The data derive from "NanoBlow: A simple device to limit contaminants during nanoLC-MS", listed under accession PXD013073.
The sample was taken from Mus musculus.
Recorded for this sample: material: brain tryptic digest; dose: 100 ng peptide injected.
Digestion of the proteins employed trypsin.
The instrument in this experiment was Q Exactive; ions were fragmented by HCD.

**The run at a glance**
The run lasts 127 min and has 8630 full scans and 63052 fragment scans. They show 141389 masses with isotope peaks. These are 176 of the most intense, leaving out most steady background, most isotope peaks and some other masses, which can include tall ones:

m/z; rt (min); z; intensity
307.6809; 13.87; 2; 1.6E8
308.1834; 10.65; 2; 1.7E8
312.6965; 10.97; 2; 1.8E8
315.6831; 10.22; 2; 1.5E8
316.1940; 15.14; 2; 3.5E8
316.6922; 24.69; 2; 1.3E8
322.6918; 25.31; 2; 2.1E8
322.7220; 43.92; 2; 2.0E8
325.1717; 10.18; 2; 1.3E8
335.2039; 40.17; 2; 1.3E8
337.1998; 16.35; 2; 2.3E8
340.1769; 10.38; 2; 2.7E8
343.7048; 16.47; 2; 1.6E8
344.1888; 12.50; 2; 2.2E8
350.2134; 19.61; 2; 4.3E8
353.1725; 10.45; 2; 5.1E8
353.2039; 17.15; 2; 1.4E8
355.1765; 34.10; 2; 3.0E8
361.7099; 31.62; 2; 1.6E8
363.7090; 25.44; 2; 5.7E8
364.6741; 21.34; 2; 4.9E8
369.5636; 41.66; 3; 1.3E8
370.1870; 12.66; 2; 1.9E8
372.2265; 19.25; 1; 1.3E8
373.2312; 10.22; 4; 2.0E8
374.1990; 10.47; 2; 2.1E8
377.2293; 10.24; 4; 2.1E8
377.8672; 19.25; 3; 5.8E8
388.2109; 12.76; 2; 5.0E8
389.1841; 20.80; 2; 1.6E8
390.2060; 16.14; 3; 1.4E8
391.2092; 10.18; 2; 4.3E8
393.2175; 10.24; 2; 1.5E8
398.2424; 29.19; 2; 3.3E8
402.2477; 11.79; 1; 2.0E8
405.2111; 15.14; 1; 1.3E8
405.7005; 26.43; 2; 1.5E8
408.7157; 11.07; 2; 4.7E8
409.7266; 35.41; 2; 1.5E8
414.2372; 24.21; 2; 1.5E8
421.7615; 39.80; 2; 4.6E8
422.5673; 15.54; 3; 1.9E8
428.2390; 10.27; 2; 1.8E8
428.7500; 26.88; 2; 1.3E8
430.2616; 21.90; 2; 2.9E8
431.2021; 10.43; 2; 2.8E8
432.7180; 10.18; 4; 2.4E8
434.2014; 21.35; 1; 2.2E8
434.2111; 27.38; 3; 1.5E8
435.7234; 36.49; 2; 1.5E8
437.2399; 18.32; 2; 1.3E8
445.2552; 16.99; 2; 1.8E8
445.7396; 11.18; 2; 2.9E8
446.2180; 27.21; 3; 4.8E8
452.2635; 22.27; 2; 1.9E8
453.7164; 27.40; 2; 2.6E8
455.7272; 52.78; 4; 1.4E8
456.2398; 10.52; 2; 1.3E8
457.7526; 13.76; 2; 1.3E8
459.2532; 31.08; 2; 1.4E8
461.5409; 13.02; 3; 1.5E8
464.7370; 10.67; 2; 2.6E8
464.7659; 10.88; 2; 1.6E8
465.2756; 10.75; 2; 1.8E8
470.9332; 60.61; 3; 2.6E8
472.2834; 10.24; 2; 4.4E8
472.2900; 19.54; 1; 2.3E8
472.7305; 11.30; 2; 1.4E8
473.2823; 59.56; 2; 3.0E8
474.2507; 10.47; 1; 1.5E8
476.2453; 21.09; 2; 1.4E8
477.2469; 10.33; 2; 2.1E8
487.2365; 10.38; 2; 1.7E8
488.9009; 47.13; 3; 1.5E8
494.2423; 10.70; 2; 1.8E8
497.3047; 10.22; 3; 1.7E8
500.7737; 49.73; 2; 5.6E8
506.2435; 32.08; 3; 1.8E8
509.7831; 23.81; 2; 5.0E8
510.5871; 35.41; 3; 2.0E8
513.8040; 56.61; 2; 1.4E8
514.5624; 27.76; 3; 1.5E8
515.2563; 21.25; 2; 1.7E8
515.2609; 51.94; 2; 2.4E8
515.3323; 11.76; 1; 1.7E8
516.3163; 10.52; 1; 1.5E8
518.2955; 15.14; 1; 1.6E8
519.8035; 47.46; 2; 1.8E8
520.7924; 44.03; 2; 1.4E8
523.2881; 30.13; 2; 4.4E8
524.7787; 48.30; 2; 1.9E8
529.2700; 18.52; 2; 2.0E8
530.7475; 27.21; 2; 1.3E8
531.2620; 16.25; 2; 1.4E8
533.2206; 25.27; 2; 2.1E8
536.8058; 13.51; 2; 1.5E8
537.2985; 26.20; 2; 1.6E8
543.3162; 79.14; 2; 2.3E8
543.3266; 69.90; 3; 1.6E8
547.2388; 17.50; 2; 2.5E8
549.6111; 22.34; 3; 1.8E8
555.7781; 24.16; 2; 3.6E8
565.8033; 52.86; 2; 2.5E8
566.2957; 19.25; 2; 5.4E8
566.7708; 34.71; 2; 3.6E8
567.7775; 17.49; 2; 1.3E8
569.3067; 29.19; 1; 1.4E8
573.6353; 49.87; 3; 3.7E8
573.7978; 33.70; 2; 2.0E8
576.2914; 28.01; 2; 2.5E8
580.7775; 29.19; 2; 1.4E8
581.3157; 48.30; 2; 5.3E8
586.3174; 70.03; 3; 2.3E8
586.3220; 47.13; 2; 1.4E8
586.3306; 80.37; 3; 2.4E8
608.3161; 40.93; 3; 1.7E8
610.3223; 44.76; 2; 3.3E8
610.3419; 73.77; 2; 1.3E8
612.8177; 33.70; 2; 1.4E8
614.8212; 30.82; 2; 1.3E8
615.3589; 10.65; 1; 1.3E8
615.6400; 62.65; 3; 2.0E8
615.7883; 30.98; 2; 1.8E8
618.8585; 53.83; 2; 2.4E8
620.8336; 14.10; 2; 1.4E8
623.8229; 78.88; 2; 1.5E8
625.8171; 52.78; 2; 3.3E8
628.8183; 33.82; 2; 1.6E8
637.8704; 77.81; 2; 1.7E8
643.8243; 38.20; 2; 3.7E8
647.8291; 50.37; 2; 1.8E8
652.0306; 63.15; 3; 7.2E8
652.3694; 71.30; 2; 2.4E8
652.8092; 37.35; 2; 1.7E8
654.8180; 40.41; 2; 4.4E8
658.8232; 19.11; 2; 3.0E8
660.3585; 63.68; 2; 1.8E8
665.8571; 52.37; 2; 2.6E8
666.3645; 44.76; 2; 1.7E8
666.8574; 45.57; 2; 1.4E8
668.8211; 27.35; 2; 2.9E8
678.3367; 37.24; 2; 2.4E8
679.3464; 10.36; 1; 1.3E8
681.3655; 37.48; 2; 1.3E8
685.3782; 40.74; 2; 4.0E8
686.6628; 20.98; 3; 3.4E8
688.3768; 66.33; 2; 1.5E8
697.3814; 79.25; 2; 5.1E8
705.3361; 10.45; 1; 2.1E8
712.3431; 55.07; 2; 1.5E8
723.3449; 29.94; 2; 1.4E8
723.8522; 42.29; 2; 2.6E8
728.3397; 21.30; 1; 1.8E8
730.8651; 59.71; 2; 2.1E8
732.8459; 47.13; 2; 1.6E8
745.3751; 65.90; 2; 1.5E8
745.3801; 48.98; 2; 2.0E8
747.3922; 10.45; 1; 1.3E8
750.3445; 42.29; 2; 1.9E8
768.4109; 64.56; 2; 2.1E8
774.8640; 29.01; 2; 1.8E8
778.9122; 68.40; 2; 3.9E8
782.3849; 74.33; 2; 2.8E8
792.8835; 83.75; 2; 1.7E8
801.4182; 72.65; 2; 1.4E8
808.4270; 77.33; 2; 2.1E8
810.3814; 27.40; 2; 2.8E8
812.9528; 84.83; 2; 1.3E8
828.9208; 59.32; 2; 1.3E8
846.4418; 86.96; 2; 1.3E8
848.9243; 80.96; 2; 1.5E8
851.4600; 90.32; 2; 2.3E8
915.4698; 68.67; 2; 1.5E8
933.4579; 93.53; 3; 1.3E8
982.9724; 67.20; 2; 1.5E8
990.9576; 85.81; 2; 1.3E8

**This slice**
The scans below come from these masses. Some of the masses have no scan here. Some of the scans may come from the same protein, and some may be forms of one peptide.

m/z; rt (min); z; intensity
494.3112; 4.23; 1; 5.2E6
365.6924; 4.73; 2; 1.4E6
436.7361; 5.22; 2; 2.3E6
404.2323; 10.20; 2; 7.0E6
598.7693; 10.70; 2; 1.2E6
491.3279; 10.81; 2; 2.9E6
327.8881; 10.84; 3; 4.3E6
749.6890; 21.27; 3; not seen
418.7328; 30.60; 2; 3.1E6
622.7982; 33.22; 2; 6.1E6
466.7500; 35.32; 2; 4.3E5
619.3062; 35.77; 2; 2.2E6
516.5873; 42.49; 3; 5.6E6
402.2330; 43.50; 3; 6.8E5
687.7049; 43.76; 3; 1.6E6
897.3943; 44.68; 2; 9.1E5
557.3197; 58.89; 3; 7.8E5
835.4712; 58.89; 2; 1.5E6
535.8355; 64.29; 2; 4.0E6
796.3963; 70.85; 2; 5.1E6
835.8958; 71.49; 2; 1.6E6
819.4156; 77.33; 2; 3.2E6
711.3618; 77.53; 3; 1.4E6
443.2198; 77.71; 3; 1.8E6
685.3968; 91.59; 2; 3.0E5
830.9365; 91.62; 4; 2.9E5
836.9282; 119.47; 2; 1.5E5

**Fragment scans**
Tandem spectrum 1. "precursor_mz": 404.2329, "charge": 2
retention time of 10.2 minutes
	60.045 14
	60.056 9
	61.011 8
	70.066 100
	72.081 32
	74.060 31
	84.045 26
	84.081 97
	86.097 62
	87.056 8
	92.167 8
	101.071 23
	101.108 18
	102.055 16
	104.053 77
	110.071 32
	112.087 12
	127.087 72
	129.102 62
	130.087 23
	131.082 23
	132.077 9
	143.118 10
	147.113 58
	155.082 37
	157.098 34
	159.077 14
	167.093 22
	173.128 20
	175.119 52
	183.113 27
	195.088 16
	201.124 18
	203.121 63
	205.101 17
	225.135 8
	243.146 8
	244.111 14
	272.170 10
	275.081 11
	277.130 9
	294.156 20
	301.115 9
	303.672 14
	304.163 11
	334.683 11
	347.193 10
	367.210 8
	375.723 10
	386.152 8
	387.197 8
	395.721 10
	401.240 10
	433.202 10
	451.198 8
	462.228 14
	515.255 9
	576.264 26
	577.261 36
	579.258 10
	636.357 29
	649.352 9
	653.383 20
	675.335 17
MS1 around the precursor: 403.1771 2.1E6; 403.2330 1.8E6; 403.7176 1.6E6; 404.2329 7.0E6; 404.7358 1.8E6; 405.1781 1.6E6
Proposed peptide: GPPQRPR 0.95
From: Eukaryotic translation initiation factor 4B (Eif4b, Q8BGD9) (or a close relative)
Identified fragments: {"y1": 175.12, "y2": 272.17, "y5": 653.38, "y6(2+)": 375.72, "b2": 155.08, "y5-NH3": 636.36, "y6-NH3(2+)": 367.21, "a2": 127.09, "precursor-NH3(2+)": 395.72, "imm(P)": 70.07, "imm(Q-NH3)": 84.05, "imm(Q)": 101.07, "imm(R-NH3)": 112.09}

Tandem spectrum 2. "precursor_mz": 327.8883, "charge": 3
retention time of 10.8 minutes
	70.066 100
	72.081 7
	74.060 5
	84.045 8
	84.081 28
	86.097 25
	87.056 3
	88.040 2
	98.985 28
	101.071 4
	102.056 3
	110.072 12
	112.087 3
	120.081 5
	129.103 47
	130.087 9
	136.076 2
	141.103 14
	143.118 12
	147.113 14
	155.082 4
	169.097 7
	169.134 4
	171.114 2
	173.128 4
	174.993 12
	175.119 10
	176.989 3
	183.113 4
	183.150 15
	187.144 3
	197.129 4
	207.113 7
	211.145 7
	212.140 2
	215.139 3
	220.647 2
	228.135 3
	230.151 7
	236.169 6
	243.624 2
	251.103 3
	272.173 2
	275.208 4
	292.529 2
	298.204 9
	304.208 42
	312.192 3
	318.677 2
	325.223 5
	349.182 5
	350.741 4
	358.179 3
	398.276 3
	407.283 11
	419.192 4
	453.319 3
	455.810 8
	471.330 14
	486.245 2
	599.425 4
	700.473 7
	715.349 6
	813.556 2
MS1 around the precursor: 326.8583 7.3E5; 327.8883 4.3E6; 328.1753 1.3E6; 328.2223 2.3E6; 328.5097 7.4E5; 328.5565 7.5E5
Proposed peptide: APLTKPVKK 0.99
From: Cell cycle exit and neuronal differentiation protein 1 (Cend1, Q9JKC6)
Identified fragments: {"y1": 147.11, "y1(2+)": 74.06, "y2": 275.21, "y4": 471.33, "y4(2+)": 236.17, "y5": 599.43, "y6": 700.47, "y6(2+)": 350.74, "y7": 813.56, "y7(2+)": 407.28, "y8(2+)": 455.81, "y8(3+)": 304.21, "b2": 169.10, "y1-H2O": 129.10, "y1-NH3": 130.09, "y4-H2O": 453.32, "y7-H2O(2+)": 398.28, "a2": 141.10, "int PV-CO": 169.13, "int PL-CO": 183.15, "int LT-CO": 187.14, "int PV": 197.13, "int PL": 211.15, "int TK-H2O": 212.14, "int LT": 215.14, "int TK": 230.15, "int PLT": 312.19, "int KPV": 325.22, "imm(P)": 70.07, "imm(V)": 72.08, "imm(K-NH3)": 84.08, "imm(L/I)": 86.10}

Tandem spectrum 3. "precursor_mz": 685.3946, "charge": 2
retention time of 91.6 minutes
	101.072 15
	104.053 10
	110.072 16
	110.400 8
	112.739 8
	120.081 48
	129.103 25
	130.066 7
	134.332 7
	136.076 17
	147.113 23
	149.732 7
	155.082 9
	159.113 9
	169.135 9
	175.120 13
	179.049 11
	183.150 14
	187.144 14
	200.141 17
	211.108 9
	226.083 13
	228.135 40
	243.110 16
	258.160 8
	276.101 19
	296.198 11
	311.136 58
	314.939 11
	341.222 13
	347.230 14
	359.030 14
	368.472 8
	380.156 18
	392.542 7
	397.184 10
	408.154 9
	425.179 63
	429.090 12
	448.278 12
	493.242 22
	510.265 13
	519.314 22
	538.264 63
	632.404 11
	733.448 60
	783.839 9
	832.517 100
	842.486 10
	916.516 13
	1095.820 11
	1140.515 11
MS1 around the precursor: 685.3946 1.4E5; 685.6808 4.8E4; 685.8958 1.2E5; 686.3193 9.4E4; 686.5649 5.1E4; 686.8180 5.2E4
Proposed peptide: [Gln->pyro-Glu]-QAQNIVTLATSIK 0.99
From: Citramalyl-CoA lyase, mitochondrial (Clybl, Q8R4N0)
Identified fragments: {"y1": 147.11, "y3": 347.23, "y4": 448.28, "y5": 519.31, "y6": 632.40, "y7": 733.45, "y8": 832.52, "b3": 311.14, "b4": 425.18, "b5": 538.26, "y1-H2O": 129.10, "b4-NH3": 408.15, "a2": 155.08, "a4": 397.18, "a5": 510.27, "int NI-CO": 200.14, "int NI": 228.14, "int QN": 243.11, "imm(Q)": 101.07}

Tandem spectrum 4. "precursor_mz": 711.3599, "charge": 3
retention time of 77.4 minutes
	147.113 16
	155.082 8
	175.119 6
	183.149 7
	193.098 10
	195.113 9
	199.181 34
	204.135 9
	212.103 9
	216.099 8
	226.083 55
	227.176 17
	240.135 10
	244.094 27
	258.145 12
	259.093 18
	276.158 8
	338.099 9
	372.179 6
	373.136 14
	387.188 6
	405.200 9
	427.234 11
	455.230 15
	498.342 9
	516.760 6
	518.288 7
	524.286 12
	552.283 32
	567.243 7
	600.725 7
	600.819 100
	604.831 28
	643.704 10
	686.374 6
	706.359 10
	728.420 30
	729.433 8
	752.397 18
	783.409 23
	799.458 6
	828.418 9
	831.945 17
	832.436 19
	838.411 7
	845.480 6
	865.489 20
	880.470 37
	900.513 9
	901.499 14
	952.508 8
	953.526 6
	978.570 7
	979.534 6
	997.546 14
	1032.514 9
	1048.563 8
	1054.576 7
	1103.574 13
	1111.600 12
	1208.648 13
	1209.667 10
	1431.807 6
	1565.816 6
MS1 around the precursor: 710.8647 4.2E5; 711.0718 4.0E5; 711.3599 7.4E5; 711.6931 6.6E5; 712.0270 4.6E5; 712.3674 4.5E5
Proposed peptide: [Acetyl]-SNEPPPPYPGGPTAPLLEEK 0.99
From: Cell death-inducing p53-target protein 1 (Cdip1, Q9DB75)
Identified fragments: {"y1": 147.11, "y2": 276.16, "y3": 405.20, "y4": 518.29, "y6": 728.42, "y7": 799.46, "y8": 900.51, "y9": 997.55, "y10": 1054.58, "y11": 1111.60, "y12": 1208.65, "y12(2+)": 604.83, "y13(2+)": 686.37, "y15": 1565.82, "y15(2+)": 783.41, "y16(2+)": 831.95, "y17(2+)": 880.47, "b2": 244.09, "b3": 373.14, "b5": 567.24, "y2-H2O": 258.15, "y3-H2O": 387.19, "y9-H2O": 979.53, "b2-H2O": 226.08, "a2": 216.10, "int PG": 155.08, "int PP": 195.11, "int LL-CO": 199.18, "int PGG": 212.10, "int LL": 227.18, "int EE": 259.09, "int LEE": 372.18, "int PPPY": 455.23, "int PPPPY": 552.28}

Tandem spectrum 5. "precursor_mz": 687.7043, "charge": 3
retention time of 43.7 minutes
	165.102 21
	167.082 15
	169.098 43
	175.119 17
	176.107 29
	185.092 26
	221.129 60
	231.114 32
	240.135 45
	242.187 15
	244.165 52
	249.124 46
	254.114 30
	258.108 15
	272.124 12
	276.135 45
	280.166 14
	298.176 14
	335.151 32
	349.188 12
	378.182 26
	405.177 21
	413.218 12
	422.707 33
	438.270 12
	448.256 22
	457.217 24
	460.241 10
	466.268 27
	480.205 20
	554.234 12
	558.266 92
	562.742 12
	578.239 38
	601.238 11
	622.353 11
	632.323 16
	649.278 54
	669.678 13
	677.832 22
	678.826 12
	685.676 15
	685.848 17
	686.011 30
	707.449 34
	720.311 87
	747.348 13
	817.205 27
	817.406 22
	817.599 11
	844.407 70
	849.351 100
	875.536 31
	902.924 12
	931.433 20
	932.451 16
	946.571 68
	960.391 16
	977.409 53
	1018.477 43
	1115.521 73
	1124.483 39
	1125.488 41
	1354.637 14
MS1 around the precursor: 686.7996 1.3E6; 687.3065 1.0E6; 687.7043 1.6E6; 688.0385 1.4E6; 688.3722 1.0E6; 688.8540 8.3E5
Proposed peptide: LKPAPTVPAAPSSPDATSEPK 0.99
From: Cell cycle exit and neuronal differentiation protein 1 (Cend1, Q9JKC6)
Identified fragments: {"y2": 244.17, "y4": 460.24, "y6": 632.32, "y7": 747.35, "y8": 844.41, "y8(2+)": 422.71, "y9": 931.43, "y10": 1018.48, "y11": 1115.52, "y11(2+)": 558.27, "y14": 1354.64, "y14(2+)": 677.83, "b2": 242.19, "b7": 707.45, "b9": 875.54, "b9(2+)": 438.27, "b10": 946.57, "y9-H2O(2+)": 457.22, "y17-H2O(2+)": 817.41, "int PAA": 240.14, "int PSS-H2O": 254.11, "int PSS": 272.12, "int PTV-H2O": 280.17, "int PTV": 298.18, "int PAPTV": 466.27}

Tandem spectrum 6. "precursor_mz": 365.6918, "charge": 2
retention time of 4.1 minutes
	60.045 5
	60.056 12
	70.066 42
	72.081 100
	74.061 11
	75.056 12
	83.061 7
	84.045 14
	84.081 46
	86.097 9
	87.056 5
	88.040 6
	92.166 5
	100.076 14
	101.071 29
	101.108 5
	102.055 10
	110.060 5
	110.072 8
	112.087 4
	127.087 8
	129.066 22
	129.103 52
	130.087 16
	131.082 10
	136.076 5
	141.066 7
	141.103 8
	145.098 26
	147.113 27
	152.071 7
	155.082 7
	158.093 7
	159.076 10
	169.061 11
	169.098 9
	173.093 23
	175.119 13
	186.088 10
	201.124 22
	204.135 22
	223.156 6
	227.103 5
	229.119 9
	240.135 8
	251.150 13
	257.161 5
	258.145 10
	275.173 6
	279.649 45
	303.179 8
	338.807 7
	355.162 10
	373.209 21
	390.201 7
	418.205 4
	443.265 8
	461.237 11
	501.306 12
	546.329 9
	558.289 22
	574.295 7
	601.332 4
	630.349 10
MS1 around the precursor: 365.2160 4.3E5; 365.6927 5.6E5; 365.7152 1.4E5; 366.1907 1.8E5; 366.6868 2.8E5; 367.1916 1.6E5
Proposed peptide: ATPAADGK 0.98
From: Cell cycle exit and neuronal differentiation protein 1 (Cend1, Q9JKC6)
Identified fragments: {"y1": 147.11, "y2": 204.14, "y4": 390.20, "y5": 461.24, "y6": 558.29, "y6(2+)": 279.65, "b2": 173.09, "y1-H2O": 129.10, "y1-NH3": 130.09, "b2-H2O": 155.08, "a2": 145.10, "int PAA": 240.14, "int PAAD": 355.16, "imm(P)": 70.07, "imm(T)": 74.06, "imm(K-NH3)": 84.08, "imm(D)": 88.04, "imm(K)": 101.11}

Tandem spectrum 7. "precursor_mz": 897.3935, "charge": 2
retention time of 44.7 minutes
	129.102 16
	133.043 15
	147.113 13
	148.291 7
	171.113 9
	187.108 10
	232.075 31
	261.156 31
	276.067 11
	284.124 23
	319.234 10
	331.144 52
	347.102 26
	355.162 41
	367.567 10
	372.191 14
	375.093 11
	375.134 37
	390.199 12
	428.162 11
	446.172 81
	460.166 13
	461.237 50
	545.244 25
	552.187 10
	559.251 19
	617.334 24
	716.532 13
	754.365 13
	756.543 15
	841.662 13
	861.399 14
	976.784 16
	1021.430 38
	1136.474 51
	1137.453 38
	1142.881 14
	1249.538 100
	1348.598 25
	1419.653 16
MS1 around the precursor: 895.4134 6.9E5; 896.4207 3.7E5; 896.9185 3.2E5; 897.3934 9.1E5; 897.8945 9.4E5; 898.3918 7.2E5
Proposed peptide: VDC[Carbamidomethyl]AVLDC[Carbamidomethyl]EDGVAENK 0.99
From: Citramalyl-CoA lyase, mitochondrial (Clybl, Q8R4N0)
Identified fragments: {"y1": 147.11, "y2": 261.16, "y3": 390.20, "y4": 461.24, "y6": 617.33, "y8": 861.40, "y9": 1021.43, "y10": 1136.47, "y11": 1249.54, "y12": 1348.60, "y13": 1419.65, "b3": 375.13, "b4": 446.17, "b5": 545.24, "y1-H2O": 129.10, "y3-H2O": 372.19, "b4-H2O": 428.16, "a2": 187.11, "int AV": 171.11, "int C[Carbamidomethyl]A": 232.08, "int DC[Carbamidomethyl]": 276.07, "int C[Carbamidomethyl]AV": 331.14, "int DC[Carbamidomethyl]A": 347.10, "imm(C(cam))": 133.04}

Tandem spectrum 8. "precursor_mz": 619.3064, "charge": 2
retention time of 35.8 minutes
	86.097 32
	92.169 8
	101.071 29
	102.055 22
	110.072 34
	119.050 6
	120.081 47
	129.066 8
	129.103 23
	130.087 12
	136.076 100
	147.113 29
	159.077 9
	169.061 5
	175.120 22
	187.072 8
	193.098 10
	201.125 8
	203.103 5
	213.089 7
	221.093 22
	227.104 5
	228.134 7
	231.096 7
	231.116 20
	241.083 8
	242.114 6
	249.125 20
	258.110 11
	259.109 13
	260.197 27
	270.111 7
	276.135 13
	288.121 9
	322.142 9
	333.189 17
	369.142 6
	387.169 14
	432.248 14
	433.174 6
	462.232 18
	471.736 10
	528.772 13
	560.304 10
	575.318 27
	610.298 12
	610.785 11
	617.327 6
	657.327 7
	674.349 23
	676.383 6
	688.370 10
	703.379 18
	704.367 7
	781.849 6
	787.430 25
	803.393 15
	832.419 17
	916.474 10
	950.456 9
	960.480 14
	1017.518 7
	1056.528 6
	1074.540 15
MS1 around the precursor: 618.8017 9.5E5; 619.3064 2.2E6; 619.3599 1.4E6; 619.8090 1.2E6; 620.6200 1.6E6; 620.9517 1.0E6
Proposed peptide: YGTELNQGDLK 0.99
From: Striatin-3 (Strn3, Q9ERG2)
Identified fragments: {"y1": 147.11, "y2": 260.20, "y4": 432.25, "y5": 560.30, "y6": 674.35, "y7": 787.43, "y8": 916.47, "y9": 1017.52, "y10": 1074.54, "b2": 221.09, "b3": 322.14, "y1-H2O": 129.10, "y1-NH3": 130.09, "y6-NH3": 657.33, "y10-H2O": 1056.53, "y10-H2O(2+)": 528.77, "b4-H2O": 433.17, "a2": 193.10, "precursor-H2O(2+)": 610.30, "precursor-NH3(2+)": 610.79, "int GT": 159.08, "int TE-CO": 203.10, "int TE-H2O": 213.09, "int LN": 228.13, "int TE": 231.10, "int GTE-H2O": 270.11, "int GTE": 288.12, "imm(L/I)": 86.10, "imm(Q)": 101.07, "imm(E)": 102.06, "imm(Y)": 136.08}

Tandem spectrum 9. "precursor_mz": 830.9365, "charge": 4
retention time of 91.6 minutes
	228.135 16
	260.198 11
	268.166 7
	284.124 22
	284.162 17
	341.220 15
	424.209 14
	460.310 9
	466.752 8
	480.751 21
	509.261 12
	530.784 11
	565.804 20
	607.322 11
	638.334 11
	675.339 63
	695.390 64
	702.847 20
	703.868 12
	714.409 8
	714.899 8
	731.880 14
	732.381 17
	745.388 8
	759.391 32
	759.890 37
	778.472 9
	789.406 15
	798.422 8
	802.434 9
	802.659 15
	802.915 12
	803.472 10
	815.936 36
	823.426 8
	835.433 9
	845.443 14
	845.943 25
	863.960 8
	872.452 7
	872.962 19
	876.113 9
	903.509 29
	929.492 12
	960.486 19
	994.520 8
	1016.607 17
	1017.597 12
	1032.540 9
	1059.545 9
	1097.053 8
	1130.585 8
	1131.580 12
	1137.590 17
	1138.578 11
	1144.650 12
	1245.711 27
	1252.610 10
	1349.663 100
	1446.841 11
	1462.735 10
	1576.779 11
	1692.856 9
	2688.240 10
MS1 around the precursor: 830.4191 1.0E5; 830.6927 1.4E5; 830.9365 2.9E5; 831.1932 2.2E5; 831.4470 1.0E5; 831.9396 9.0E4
Proposed peptide: IPADQGIAGHVATTGQILNIPDAYAHPLFYR picked at isotope +1 0.75 / IPADQGIAGHVATTGQILN[Deamidated]IPDAYAHPLFYR 0.10
A deamidated peptide is hard to tell from a heavier isotope of the unmodified one.
From: cGMP-dependent 3',5'-cyclic phosphodiesterase (Pde2a, Q922S4)
Identified fragments under the best match: {"y5": 695.39, "y9": 1137.59, "y10": 1252.61, "y11": 1349.66, "y11(2+)": 675.34, "y12": 1462.74, "y12(2+)": 731.88, "y13": 1576.78, "y14(2+)": 845.44, "y17(2+)": 994.52, "b9": 823.43, "b10": 960.49, "b10(2+)": 480.75, "b11": 1059.55, "b12": 1130.59, "b12(2+)": 565.80, "b16(2+)": 759.39, "b17(2+)": 815.94, "b19(2+)": 929.49, "b13-H2O(2+)": 607.32, "b18-NH3(2+)": 863.96, "int LN": 228.14, "int PAD": 284.12, "int ILN": 341.22, "y12(2+) iso1": 732.38, "b16(2+) iso1": 759.89, "y14(2+) iso1": 845.94, "b12 iso1": 1131.58}

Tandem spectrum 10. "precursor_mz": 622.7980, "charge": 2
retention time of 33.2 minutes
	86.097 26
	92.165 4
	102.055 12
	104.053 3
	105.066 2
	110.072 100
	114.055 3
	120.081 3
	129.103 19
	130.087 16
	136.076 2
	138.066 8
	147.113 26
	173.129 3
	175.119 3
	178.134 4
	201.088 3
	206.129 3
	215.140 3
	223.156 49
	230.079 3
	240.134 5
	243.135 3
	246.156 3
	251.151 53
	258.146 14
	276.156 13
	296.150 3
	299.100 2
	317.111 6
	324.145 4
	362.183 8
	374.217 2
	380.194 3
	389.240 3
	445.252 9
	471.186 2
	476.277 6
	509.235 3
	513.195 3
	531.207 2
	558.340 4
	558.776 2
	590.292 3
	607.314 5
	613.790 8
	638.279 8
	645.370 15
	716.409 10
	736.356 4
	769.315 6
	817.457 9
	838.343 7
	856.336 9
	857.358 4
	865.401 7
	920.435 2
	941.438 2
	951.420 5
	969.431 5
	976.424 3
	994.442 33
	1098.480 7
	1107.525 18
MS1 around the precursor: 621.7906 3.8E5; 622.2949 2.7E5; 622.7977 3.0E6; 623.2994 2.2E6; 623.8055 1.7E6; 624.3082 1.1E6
Proposed peptide: HLEEEMSLEK 0.99
From: Synaptojanin-1 (Synj1, Q8CHC4)
Identified fragments: {"y1": 147.11, "y2": 276.16, "y3": 389.24, "y4": 476.28, "y5": 607.31, "y6": 736.36, "y7": 865.40, "y8": 994.44, "y9": 1107.53, "b2": 251.15, "b3": 380.19, "b4": 509.24, "b5": 638.28, "b6": 769.32, "b8": 969.43, "b9": 1098.48, "y1-H2O": 129.10, "y1-NH3": 130.09, "y2-H2O": 258.15, "y5-NH3": 590.29, "y8-H2O": 976.42, "b3-H2O": 362.18, "b7-H2O": 838.34, "b8-H2O": 951.42, "a2": 223.16, "a8": 941.44, "precursor-H2O(2+)": 613.79, "int LE-CO": 215.14, "int LE": 243.14, "imm(L/I)": 86.10, "imm(E)": 102.06, "imm(M)": 104.05, "imm(H)": 110.07}

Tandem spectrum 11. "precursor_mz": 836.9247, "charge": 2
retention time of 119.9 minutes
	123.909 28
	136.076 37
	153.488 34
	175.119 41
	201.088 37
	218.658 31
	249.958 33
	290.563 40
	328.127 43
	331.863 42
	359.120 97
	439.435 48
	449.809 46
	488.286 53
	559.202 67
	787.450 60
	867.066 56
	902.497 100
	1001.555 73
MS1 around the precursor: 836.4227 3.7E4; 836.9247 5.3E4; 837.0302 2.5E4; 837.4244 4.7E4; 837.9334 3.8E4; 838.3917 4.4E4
Proposed peptide: NENSNVLDWLMPLK 0.90
From: Sacsin (Sacs, Q9JLC8)
Identified fragments: {"y4": 488.29, "y6": 787.45, "y7": 902.50, "b5": 559.20}

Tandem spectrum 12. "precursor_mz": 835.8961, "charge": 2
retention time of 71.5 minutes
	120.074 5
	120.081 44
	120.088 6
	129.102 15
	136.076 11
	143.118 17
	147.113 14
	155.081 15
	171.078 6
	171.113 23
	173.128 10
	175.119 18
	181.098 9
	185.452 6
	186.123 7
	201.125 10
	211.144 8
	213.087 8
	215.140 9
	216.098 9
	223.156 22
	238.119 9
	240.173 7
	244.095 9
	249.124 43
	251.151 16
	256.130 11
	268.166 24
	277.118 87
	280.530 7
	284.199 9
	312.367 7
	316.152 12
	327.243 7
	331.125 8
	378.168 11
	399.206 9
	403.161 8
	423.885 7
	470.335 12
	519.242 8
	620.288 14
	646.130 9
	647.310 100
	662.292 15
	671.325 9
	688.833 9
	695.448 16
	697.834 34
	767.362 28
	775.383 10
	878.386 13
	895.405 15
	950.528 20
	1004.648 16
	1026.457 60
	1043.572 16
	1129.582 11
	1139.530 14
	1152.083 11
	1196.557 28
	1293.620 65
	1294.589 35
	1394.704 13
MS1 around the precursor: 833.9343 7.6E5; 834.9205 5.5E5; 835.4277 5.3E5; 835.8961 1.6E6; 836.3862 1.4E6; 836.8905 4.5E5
Proposed peptide: FETPGIMQFTNEEK 0.99
From: 2-oxoglutarate dehydrogenase complex component E1 (Ogdh, Q60597)
Identified fragments: {"y1": 147.11, "y4": 519.24, "y5": 620.29, "y6": 767.36, "y7": 895.41, "y8": 1026.46, "y9": 1139.53, "y10": 1196.56, "y11": 1293.62, "y11(2+)": 647.31, "y12(2+)": 697.83, "b2": 277.12, "b3": 378.17, "y1-H2O": 129.10, "y7-NH3": 878.39, "y12-H2O(2+)": 688.83, "a2": 249.12, "int GI-CO": 143.12, "int PG": 155.08, "int GI": 171.11, "int TN": 216.10, "int TPG-H2O": 238.12, "int NE": 244.10, "int TPG": 256.13, "int PGI": 268.17, "int PGIM": 399.21, "imm(F)": 120.08}

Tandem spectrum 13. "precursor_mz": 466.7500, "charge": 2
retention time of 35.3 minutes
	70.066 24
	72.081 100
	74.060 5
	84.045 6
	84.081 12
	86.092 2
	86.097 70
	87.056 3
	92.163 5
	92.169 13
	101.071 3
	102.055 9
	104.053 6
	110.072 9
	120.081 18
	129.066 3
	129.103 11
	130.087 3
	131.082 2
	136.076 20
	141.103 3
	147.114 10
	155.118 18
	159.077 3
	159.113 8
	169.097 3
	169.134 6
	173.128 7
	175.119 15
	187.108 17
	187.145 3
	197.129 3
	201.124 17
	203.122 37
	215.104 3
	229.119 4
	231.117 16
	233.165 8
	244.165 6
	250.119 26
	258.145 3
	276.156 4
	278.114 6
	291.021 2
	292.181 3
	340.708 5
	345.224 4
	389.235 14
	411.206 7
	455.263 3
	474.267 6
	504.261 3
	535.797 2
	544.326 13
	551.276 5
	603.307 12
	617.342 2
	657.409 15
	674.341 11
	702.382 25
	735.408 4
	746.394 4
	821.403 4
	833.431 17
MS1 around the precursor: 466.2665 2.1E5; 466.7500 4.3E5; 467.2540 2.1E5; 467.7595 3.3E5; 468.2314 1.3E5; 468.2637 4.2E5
Proposed peptide: VSELDLEK 0.98
From: Breakpoint cluster region protein (Bcr, Q6PAJ1)
Identified fragments: {"y1": 147.11, "y2": 276.16, "y3": 389.24, "y4": 504.26, "y5": 617.34, "y6": 746.39, "y7": 833.43, "b2": 187.11, "y1-H2O": 129.10, "y1-NH3": 130.09, "y2-H2O": 258.15, "b2-H2O": 169.10, "a2": 159.11, "imm(V)": 72.08, "imm(E-H2O)": 84.05, "imm(K-NH3)": 84.08, "imm(L/I)": 86.10, "imm(E)": 102.06}

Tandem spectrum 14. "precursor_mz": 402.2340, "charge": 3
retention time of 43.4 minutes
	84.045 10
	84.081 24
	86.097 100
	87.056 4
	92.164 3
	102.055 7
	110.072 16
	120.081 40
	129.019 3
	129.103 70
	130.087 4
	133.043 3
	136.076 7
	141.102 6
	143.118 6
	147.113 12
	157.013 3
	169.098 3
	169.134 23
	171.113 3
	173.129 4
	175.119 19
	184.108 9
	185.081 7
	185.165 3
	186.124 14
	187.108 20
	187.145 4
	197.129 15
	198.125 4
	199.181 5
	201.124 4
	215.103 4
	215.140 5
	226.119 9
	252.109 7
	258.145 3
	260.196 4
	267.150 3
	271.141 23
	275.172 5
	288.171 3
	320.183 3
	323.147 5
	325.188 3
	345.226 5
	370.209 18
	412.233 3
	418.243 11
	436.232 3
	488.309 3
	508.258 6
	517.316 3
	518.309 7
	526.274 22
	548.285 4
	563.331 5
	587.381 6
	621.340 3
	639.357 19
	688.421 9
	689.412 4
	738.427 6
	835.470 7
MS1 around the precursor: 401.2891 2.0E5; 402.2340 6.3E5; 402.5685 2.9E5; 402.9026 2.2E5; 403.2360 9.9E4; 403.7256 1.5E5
Proposed peptide: ALNAPVLS[Phospho]VLK 0.90
From: Sacsin (Sacs, Q9JLC8)
Identified fragments: {"y1": 147.11, "y2": 260.20, "y4": 526.27, "y5": 639.36, "y5(2+)": 320.18, "y6": 738.43, "y7": 835.47, "y7(2+)": 418.24, "b4": 370.21, "y1-H2O": 129.10, "y1-NH3": 130.09, "y4-H2O": 508.26, "y5-H2O": 621.34, "imm(K-NH3)": 84.08, "imm(L/I)": 86.10, "imm(N)": 87.06}

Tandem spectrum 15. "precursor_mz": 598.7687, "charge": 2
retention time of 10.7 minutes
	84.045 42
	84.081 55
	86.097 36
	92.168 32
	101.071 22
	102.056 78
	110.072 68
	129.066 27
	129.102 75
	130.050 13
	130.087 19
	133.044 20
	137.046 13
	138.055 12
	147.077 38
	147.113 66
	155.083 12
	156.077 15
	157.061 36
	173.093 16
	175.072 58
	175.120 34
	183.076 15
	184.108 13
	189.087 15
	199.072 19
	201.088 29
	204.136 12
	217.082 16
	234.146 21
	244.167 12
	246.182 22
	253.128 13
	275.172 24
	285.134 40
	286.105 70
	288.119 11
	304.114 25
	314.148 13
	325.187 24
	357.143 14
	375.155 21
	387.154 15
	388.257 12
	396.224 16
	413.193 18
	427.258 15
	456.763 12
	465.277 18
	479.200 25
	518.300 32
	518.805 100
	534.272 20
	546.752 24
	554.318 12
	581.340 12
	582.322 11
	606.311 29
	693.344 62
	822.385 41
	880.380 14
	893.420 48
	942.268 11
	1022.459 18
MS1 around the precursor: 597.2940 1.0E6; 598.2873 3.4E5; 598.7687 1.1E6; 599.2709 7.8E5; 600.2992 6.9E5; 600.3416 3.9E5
Proposed peptide: SSEAESGSSEVK 0.99
From: Small ribosomal subunit protein mS22 (Mrps22, Q9CXW2)
Identified fragments: {"y1": 147.11, "y2": 246.18, "y6": 606.31, "y7": 693.34, "y8": 822.39, "y9": 893.42, "y10": 1022.46, "b2": 175.07, "b3": 304.11, "b4": 375.16, "y1-H2O": 129.10, "y1-NH3": 130.09, "b2-H2O": 157.06, "b3-H2O": 286.11, "b4-H2O": 357.14, "a2": 147.08, "int SEA": 288.12, "imm(E-H2O)": 84.05, "imm(K-NH3)": 84.08, "imm(E)": 102.06}

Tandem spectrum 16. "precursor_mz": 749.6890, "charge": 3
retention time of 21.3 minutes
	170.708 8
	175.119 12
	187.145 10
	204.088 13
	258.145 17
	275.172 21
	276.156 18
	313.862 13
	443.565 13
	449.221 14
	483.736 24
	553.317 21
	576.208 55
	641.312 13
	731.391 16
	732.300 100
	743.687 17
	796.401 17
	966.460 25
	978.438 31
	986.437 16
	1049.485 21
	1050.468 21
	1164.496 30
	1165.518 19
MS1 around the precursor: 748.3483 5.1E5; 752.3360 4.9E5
Proposed peptide: RPEAVQN[Deamidated]TSVDASEDQKDEK 0.65 / RPEAVQ[Deamidated]NTSVDASEDQKDEK 0.20
The peaks do not settle the modification site.
From: cGMP-dependent 3',5'-cyclic phosphodiesterase (Pde2a, Q922S4)
Identified fragments under the best match: {"y2": 276.16, "y8": 978.44, "y9": 1049.49, "y10": 1164.50, "b5": 553.32, "b7": 796.40, "b8(2+)": 449.22, "b18(2+)": 986.44, "y2-H2O": 258.15, "b9-H2O": 966.46, "b9-H2O(2+)": 483.74, "precursor-H2O(3+)": 743.69}

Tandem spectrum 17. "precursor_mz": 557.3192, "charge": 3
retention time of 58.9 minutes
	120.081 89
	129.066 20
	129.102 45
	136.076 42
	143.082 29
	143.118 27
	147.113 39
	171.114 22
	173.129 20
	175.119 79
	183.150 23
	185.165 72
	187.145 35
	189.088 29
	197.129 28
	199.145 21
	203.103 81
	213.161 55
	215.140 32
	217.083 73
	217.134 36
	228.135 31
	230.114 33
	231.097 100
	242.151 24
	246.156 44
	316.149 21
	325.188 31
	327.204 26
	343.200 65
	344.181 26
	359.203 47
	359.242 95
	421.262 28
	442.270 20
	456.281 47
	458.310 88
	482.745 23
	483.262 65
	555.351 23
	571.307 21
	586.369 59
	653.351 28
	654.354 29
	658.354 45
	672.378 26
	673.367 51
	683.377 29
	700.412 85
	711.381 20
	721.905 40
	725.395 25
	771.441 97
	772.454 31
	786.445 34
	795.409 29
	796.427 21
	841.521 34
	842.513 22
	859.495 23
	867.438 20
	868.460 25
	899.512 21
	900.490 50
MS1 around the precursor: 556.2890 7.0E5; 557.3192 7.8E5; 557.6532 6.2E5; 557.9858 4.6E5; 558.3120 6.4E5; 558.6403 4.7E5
Proposed peptide: ITQLVSEQANQVLAR 0.99
From: Kinesin-like protein KIF21A (Kif21a, Q9QXL2)
Identified fragments: {"y1": 175.12, "y2": 246.16, "y3": 359.24, "y4": 458.31, "y5": 586.37, "y6": 700.41, "y8": 899.51, "b2": 215.14, "b3": 343.20, "b4": 456.28, "b5": 555.35, "b2-H2O": 197.13, "b3-H2O": 325.19, "a2": 187.15, "int VSE": 316.15, "int TQLV": 442.27}

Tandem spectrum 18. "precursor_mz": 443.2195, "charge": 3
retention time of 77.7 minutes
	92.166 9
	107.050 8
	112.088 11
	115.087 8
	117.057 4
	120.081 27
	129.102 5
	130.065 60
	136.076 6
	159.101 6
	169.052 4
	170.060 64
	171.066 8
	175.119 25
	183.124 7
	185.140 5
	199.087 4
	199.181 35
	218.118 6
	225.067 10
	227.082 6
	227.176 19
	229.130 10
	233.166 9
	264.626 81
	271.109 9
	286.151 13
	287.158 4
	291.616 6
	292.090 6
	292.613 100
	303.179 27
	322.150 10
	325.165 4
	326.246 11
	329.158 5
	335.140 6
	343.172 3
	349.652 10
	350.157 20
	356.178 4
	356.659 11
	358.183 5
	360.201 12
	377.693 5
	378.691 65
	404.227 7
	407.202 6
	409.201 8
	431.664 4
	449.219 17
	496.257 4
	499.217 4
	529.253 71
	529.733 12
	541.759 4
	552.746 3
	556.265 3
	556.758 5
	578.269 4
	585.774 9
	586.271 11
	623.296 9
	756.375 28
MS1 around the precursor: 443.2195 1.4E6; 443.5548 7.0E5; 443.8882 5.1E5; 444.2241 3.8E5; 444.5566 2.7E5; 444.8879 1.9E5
Proposed peptide: RGGREAEDGPAGR 0.80
From: Ubiquitin carboxyl-terminal hydrolase MINDY-2 (Mindy2, Q6PDI6), if the peptide is right
Identified fragments: {"y1": 175.12, "y3": 303.18, "y5(2+)": 229.13, "y10(2+)": 529.25, "y12(2+)": 586.27, "b7": 756.38, "b7(2+)": 378.69, "y3-NH3": 286.15, "int GRE-H2O": 325.17, "int GRE": 343.17, "imm(R-NH3)": 112.09}

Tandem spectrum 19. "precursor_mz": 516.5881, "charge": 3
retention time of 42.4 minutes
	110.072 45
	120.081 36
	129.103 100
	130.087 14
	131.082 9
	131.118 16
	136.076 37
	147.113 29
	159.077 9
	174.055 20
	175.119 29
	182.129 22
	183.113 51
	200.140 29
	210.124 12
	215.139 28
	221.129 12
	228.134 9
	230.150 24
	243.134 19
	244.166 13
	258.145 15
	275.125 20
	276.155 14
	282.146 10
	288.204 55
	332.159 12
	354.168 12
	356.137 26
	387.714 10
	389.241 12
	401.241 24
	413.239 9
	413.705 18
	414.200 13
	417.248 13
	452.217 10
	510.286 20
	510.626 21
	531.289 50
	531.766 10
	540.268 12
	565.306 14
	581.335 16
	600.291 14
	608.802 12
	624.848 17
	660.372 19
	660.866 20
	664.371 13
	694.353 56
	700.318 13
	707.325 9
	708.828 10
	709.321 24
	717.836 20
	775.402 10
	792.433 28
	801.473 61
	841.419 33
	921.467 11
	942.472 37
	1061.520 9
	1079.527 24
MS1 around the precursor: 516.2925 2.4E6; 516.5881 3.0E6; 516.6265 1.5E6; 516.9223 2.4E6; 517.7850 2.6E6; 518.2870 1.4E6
Proposed peptide: LGFSNSNPAQDLER 0.55
From: Engulfment and cell motility protein 3 (Elmo3, Q8BYZ7), if the peptide is right
Identified fragments: {"y1": 175.12, "y3": 417.25, "y8": 942.47, "y13(2+)": 717.84, "y13-H2O(2+)": 708.83, "y13-NH3(2+)": 709.32, "imm(F)": 120.08}

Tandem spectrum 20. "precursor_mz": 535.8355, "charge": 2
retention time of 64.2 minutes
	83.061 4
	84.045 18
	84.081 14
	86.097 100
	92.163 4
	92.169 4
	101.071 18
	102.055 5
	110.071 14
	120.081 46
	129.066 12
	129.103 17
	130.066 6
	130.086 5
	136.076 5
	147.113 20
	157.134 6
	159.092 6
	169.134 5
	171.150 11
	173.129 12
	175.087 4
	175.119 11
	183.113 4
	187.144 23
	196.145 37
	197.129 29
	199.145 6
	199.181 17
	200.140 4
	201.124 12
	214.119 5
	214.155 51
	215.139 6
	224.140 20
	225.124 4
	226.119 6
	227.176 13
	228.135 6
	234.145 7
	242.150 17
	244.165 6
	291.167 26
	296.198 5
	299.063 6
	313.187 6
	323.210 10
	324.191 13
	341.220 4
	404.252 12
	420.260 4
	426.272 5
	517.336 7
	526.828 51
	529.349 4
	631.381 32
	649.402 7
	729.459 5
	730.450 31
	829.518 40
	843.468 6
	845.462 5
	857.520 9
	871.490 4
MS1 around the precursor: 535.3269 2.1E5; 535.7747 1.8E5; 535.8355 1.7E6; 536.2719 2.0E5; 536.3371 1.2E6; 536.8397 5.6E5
Proposed peptide: QIVVNLLGSK 0.99
From: Synaptojanin-1 (Synj1, Q8CHC4)
Identified fragments: {"y1": 147.11, "y2": 234.15, "y3": 291.17, "y4": 404.25, "y5": 517.34, "y6": 631.38, "y7": 730.45, "y8": 829.52, "b2": 242.15, "b3": 341.22, "y1-H2O": 129.10, "y1-NH3": 130.09, "b2-H2O": 224.14, "b2-NH3": 225.12, "b3-H2O": 323.21, "b3-NH3": 324.19, "b6-H2O": 649.40, "a1": 101.07, "a2": 214.16, "precursor-H2O(2+)": 526.83, "int VV-CO": 171.15, "int VV": 199.15, "int LL-CO": 199.18, "int NL-CO": 200.14, "int VN": 214.12, "int LL": 227.18, "int NL": 228.14, "int VVN": 313.19, "int IVVN": 426.27, "imm(Q-NH3)": 84.05, "imm(K-NH3)": 84.08, "imm(L/I)": 86.10}

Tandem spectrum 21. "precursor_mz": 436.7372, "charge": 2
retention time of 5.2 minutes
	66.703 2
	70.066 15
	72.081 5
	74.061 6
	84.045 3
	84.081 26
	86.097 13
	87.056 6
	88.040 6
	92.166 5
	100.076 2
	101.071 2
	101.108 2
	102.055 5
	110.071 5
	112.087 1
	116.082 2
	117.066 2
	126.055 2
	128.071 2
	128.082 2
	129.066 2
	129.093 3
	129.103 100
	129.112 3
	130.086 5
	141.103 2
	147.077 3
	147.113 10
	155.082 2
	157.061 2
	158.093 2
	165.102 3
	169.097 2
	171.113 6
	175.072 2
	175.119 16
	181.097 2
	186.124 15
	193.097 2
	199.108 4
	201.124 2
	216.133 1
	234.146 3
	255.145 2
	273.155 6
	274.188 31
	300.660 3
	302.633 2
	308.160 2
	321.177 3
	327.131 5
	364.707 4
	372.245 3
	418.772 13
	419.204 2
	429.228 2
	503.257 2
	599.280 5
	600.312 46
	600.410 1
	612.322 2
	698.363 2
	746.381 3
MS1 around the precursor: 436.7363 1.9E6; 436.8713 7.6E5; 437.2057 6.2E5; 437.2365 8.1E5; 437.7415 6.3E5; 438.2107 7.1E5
Proposed peptide: SGKPGGDVR 0.99
From: Succinyl-CoA:3-ketoacid coenzyme A transferase 1, mitochondrial (Oxct1, Q9D0K2)
Identified fragments: {"y1": 175.12, "y2": 274.19, "y5": 503.26, "y6": 600.31, "y6(2+)": 300.66, "y7(2+)": 364.71, "b3": 273.16, "b7": 599.28, "y1-NH3": 158.09, "b3-H2O": 255.15, "a2": 117.07, "int PGGD": 327.13, "imm(P)": 70.07, "imm(V)": 72.08, "imm(K-NH3)": 84.08, "imm(D)": 88.04, "imm(K)": 101.11, "imm(R-NH3)": 112.09, "imm(R)": 129.11}

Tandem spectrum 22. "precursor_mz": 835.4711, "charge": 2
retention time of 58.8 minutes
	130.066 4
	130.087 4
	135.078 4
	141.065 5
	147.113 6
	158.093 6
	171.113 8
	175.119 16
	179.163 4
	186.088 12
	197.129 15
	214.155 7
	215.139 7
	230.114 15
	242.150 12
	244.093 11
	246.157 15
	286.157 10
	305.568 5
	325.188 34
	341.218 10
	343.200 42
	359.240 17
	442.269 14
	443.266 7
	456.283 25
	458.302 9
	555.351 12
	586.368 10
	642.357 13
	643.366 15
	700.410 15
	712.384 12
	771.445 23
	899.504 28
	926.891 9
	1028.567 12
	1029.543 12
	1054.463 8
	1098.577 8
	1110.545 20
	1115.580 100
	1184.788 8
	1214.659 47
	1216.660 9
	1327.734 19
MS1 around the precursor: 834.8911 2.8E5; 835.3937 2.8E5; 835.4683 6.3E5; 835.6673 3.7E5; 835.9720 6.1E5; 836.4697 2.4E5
The same neutral mass as scan 17, at another charge and at about the same time. The peaks in common include scan 17's b4, b5, y1, y2, y3, y5, y6 and y8.
Proposed peptide: ITQLVSEQANQVLAR 0.99
From: Kinesin-like protein KIF21A (Kif21a, Q9QXL2)
Identified fragments: {"y1": 175.12, "y2": 246.16, "y3": 359.24, "y5": 586.37, "y6": 700.41, "y7": 771.45, "y8": 899.50, "y10": 1115.58, "y11": 1214.66, "y12": 1327.73, "b2": 215.14, "b3": 343.20, "b4": 456.28, "b5": 555.35, "y1-NH3": 158.09, "b2-H2O": 197.13, "b3-H2O": 325.19, "int AN": 186.09, "int QL-CO": 214.16, "int TQ": 230.11, "int QL": 242.15, "int QLV": 341.22, "int TQLV": 442.27}

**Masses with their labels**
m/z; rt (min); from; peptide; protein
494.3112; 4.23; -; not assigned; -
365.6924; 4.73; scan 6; ATPAADGK; Cend1
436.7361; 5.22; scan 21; SGKPGGDVR; Oxct1
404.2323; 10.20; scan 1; GPPQRPR; Eif4b (or a close relative)
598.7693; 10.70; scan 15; SSEAESGSSEVK; Mrps22
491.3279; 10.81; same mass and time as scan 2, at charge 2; APLTKPVKK; Cend1
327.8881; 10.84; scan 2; APLTKPVKK; Cend1
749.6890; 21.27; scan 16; RPEAVQN[Deamidated]TSVDASEDQKDEK (site uncertain); Pde2a
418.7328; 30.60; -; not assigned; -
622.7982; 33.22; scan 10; HLEEEMSLEK; Synj1
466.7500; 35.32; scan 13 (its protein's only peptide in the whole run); VSELDLEK; Bcr (rests on one peptide)
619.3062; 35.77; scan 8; YGTELNQGDLK; Strn3
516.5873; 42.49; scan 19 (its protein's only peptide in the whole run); LGFSNSNPAQDLER (uncertain); Elmo3, if the peptide is right (rests on one peptide)
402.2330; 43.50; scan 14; ALNAPVLS[Phospho]VLK; Sacs
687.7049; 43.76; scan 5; LKPAPTVPAAPSSPDATSEPK; Cend1
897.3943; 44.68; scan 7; VDC[Carbamidomethyl]AVLDC[Carbamidomethyl]EDGVAENK; Clybl
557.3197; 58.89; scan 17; ITQLVSEQANQVLAR; Kif21a
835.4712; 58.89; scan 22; ITQLVSEQANQVLAR; Kif21a
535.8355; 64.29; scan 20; QIVVNLLGSK; Synj1
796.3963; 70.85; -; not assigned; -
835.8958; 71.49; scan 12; FETPGIMQFTNEEK; Ogdh
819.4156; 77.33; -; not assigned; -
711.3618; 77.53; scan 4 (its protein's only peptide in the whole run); [Acetyl]-SNEPPPPYPGGPTAPLLEEK; Cdip1 (rests on one peptide)
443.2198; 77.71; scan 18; RGGREAEDGPAGR (uncertain); Mindy2, if the peptide is right
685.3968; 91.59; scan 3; [Gln->pyro-Glu]-QAQNIVTLATSIK; Clybl
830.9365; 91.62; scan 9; IPADQGIAGHVATTGQILNIPDAYAHPLFYR picked at isotope +1 (uncertain); Pde2a
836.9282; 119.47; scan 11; NENSNVLDWLMPLK; Sacs

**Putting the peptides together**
- Scans 2, 5 and 6: 3 peptides of Cell cycle exit and neuronal differentiation protein 1 (Cend1, Q9JKC6). These scans cover residues 26-42 and 78-98 of its 149 residues.
- Scans 3 and 7: 2 peptides of Citramalyl-CoA lyase, mitochondrial (Clybl, Q8R4N0). These scans cover residues 65-80 and 324-336 of its 338 residues.
- Scans 9 and 16: 2 peptides of cGMP-dependent 3',5'-cyclic phosphodiesterase (Pde2a, Q922S4). These scans cover residues 196-215 and 458-488 of its 939 residues.
- Scans 10 and 20: 2 peptides of Synaptojanin-1 (Synj1, Q8CHC4). These scans cover residues 296-305 and 976-985 of its 1574 residues.
- Scans 11 and 14: 2 peptides of Sacsin (Sacs, Q9JLC8). These scans cover residues 1027-1040 and 1725-1735 of its 4582 residues.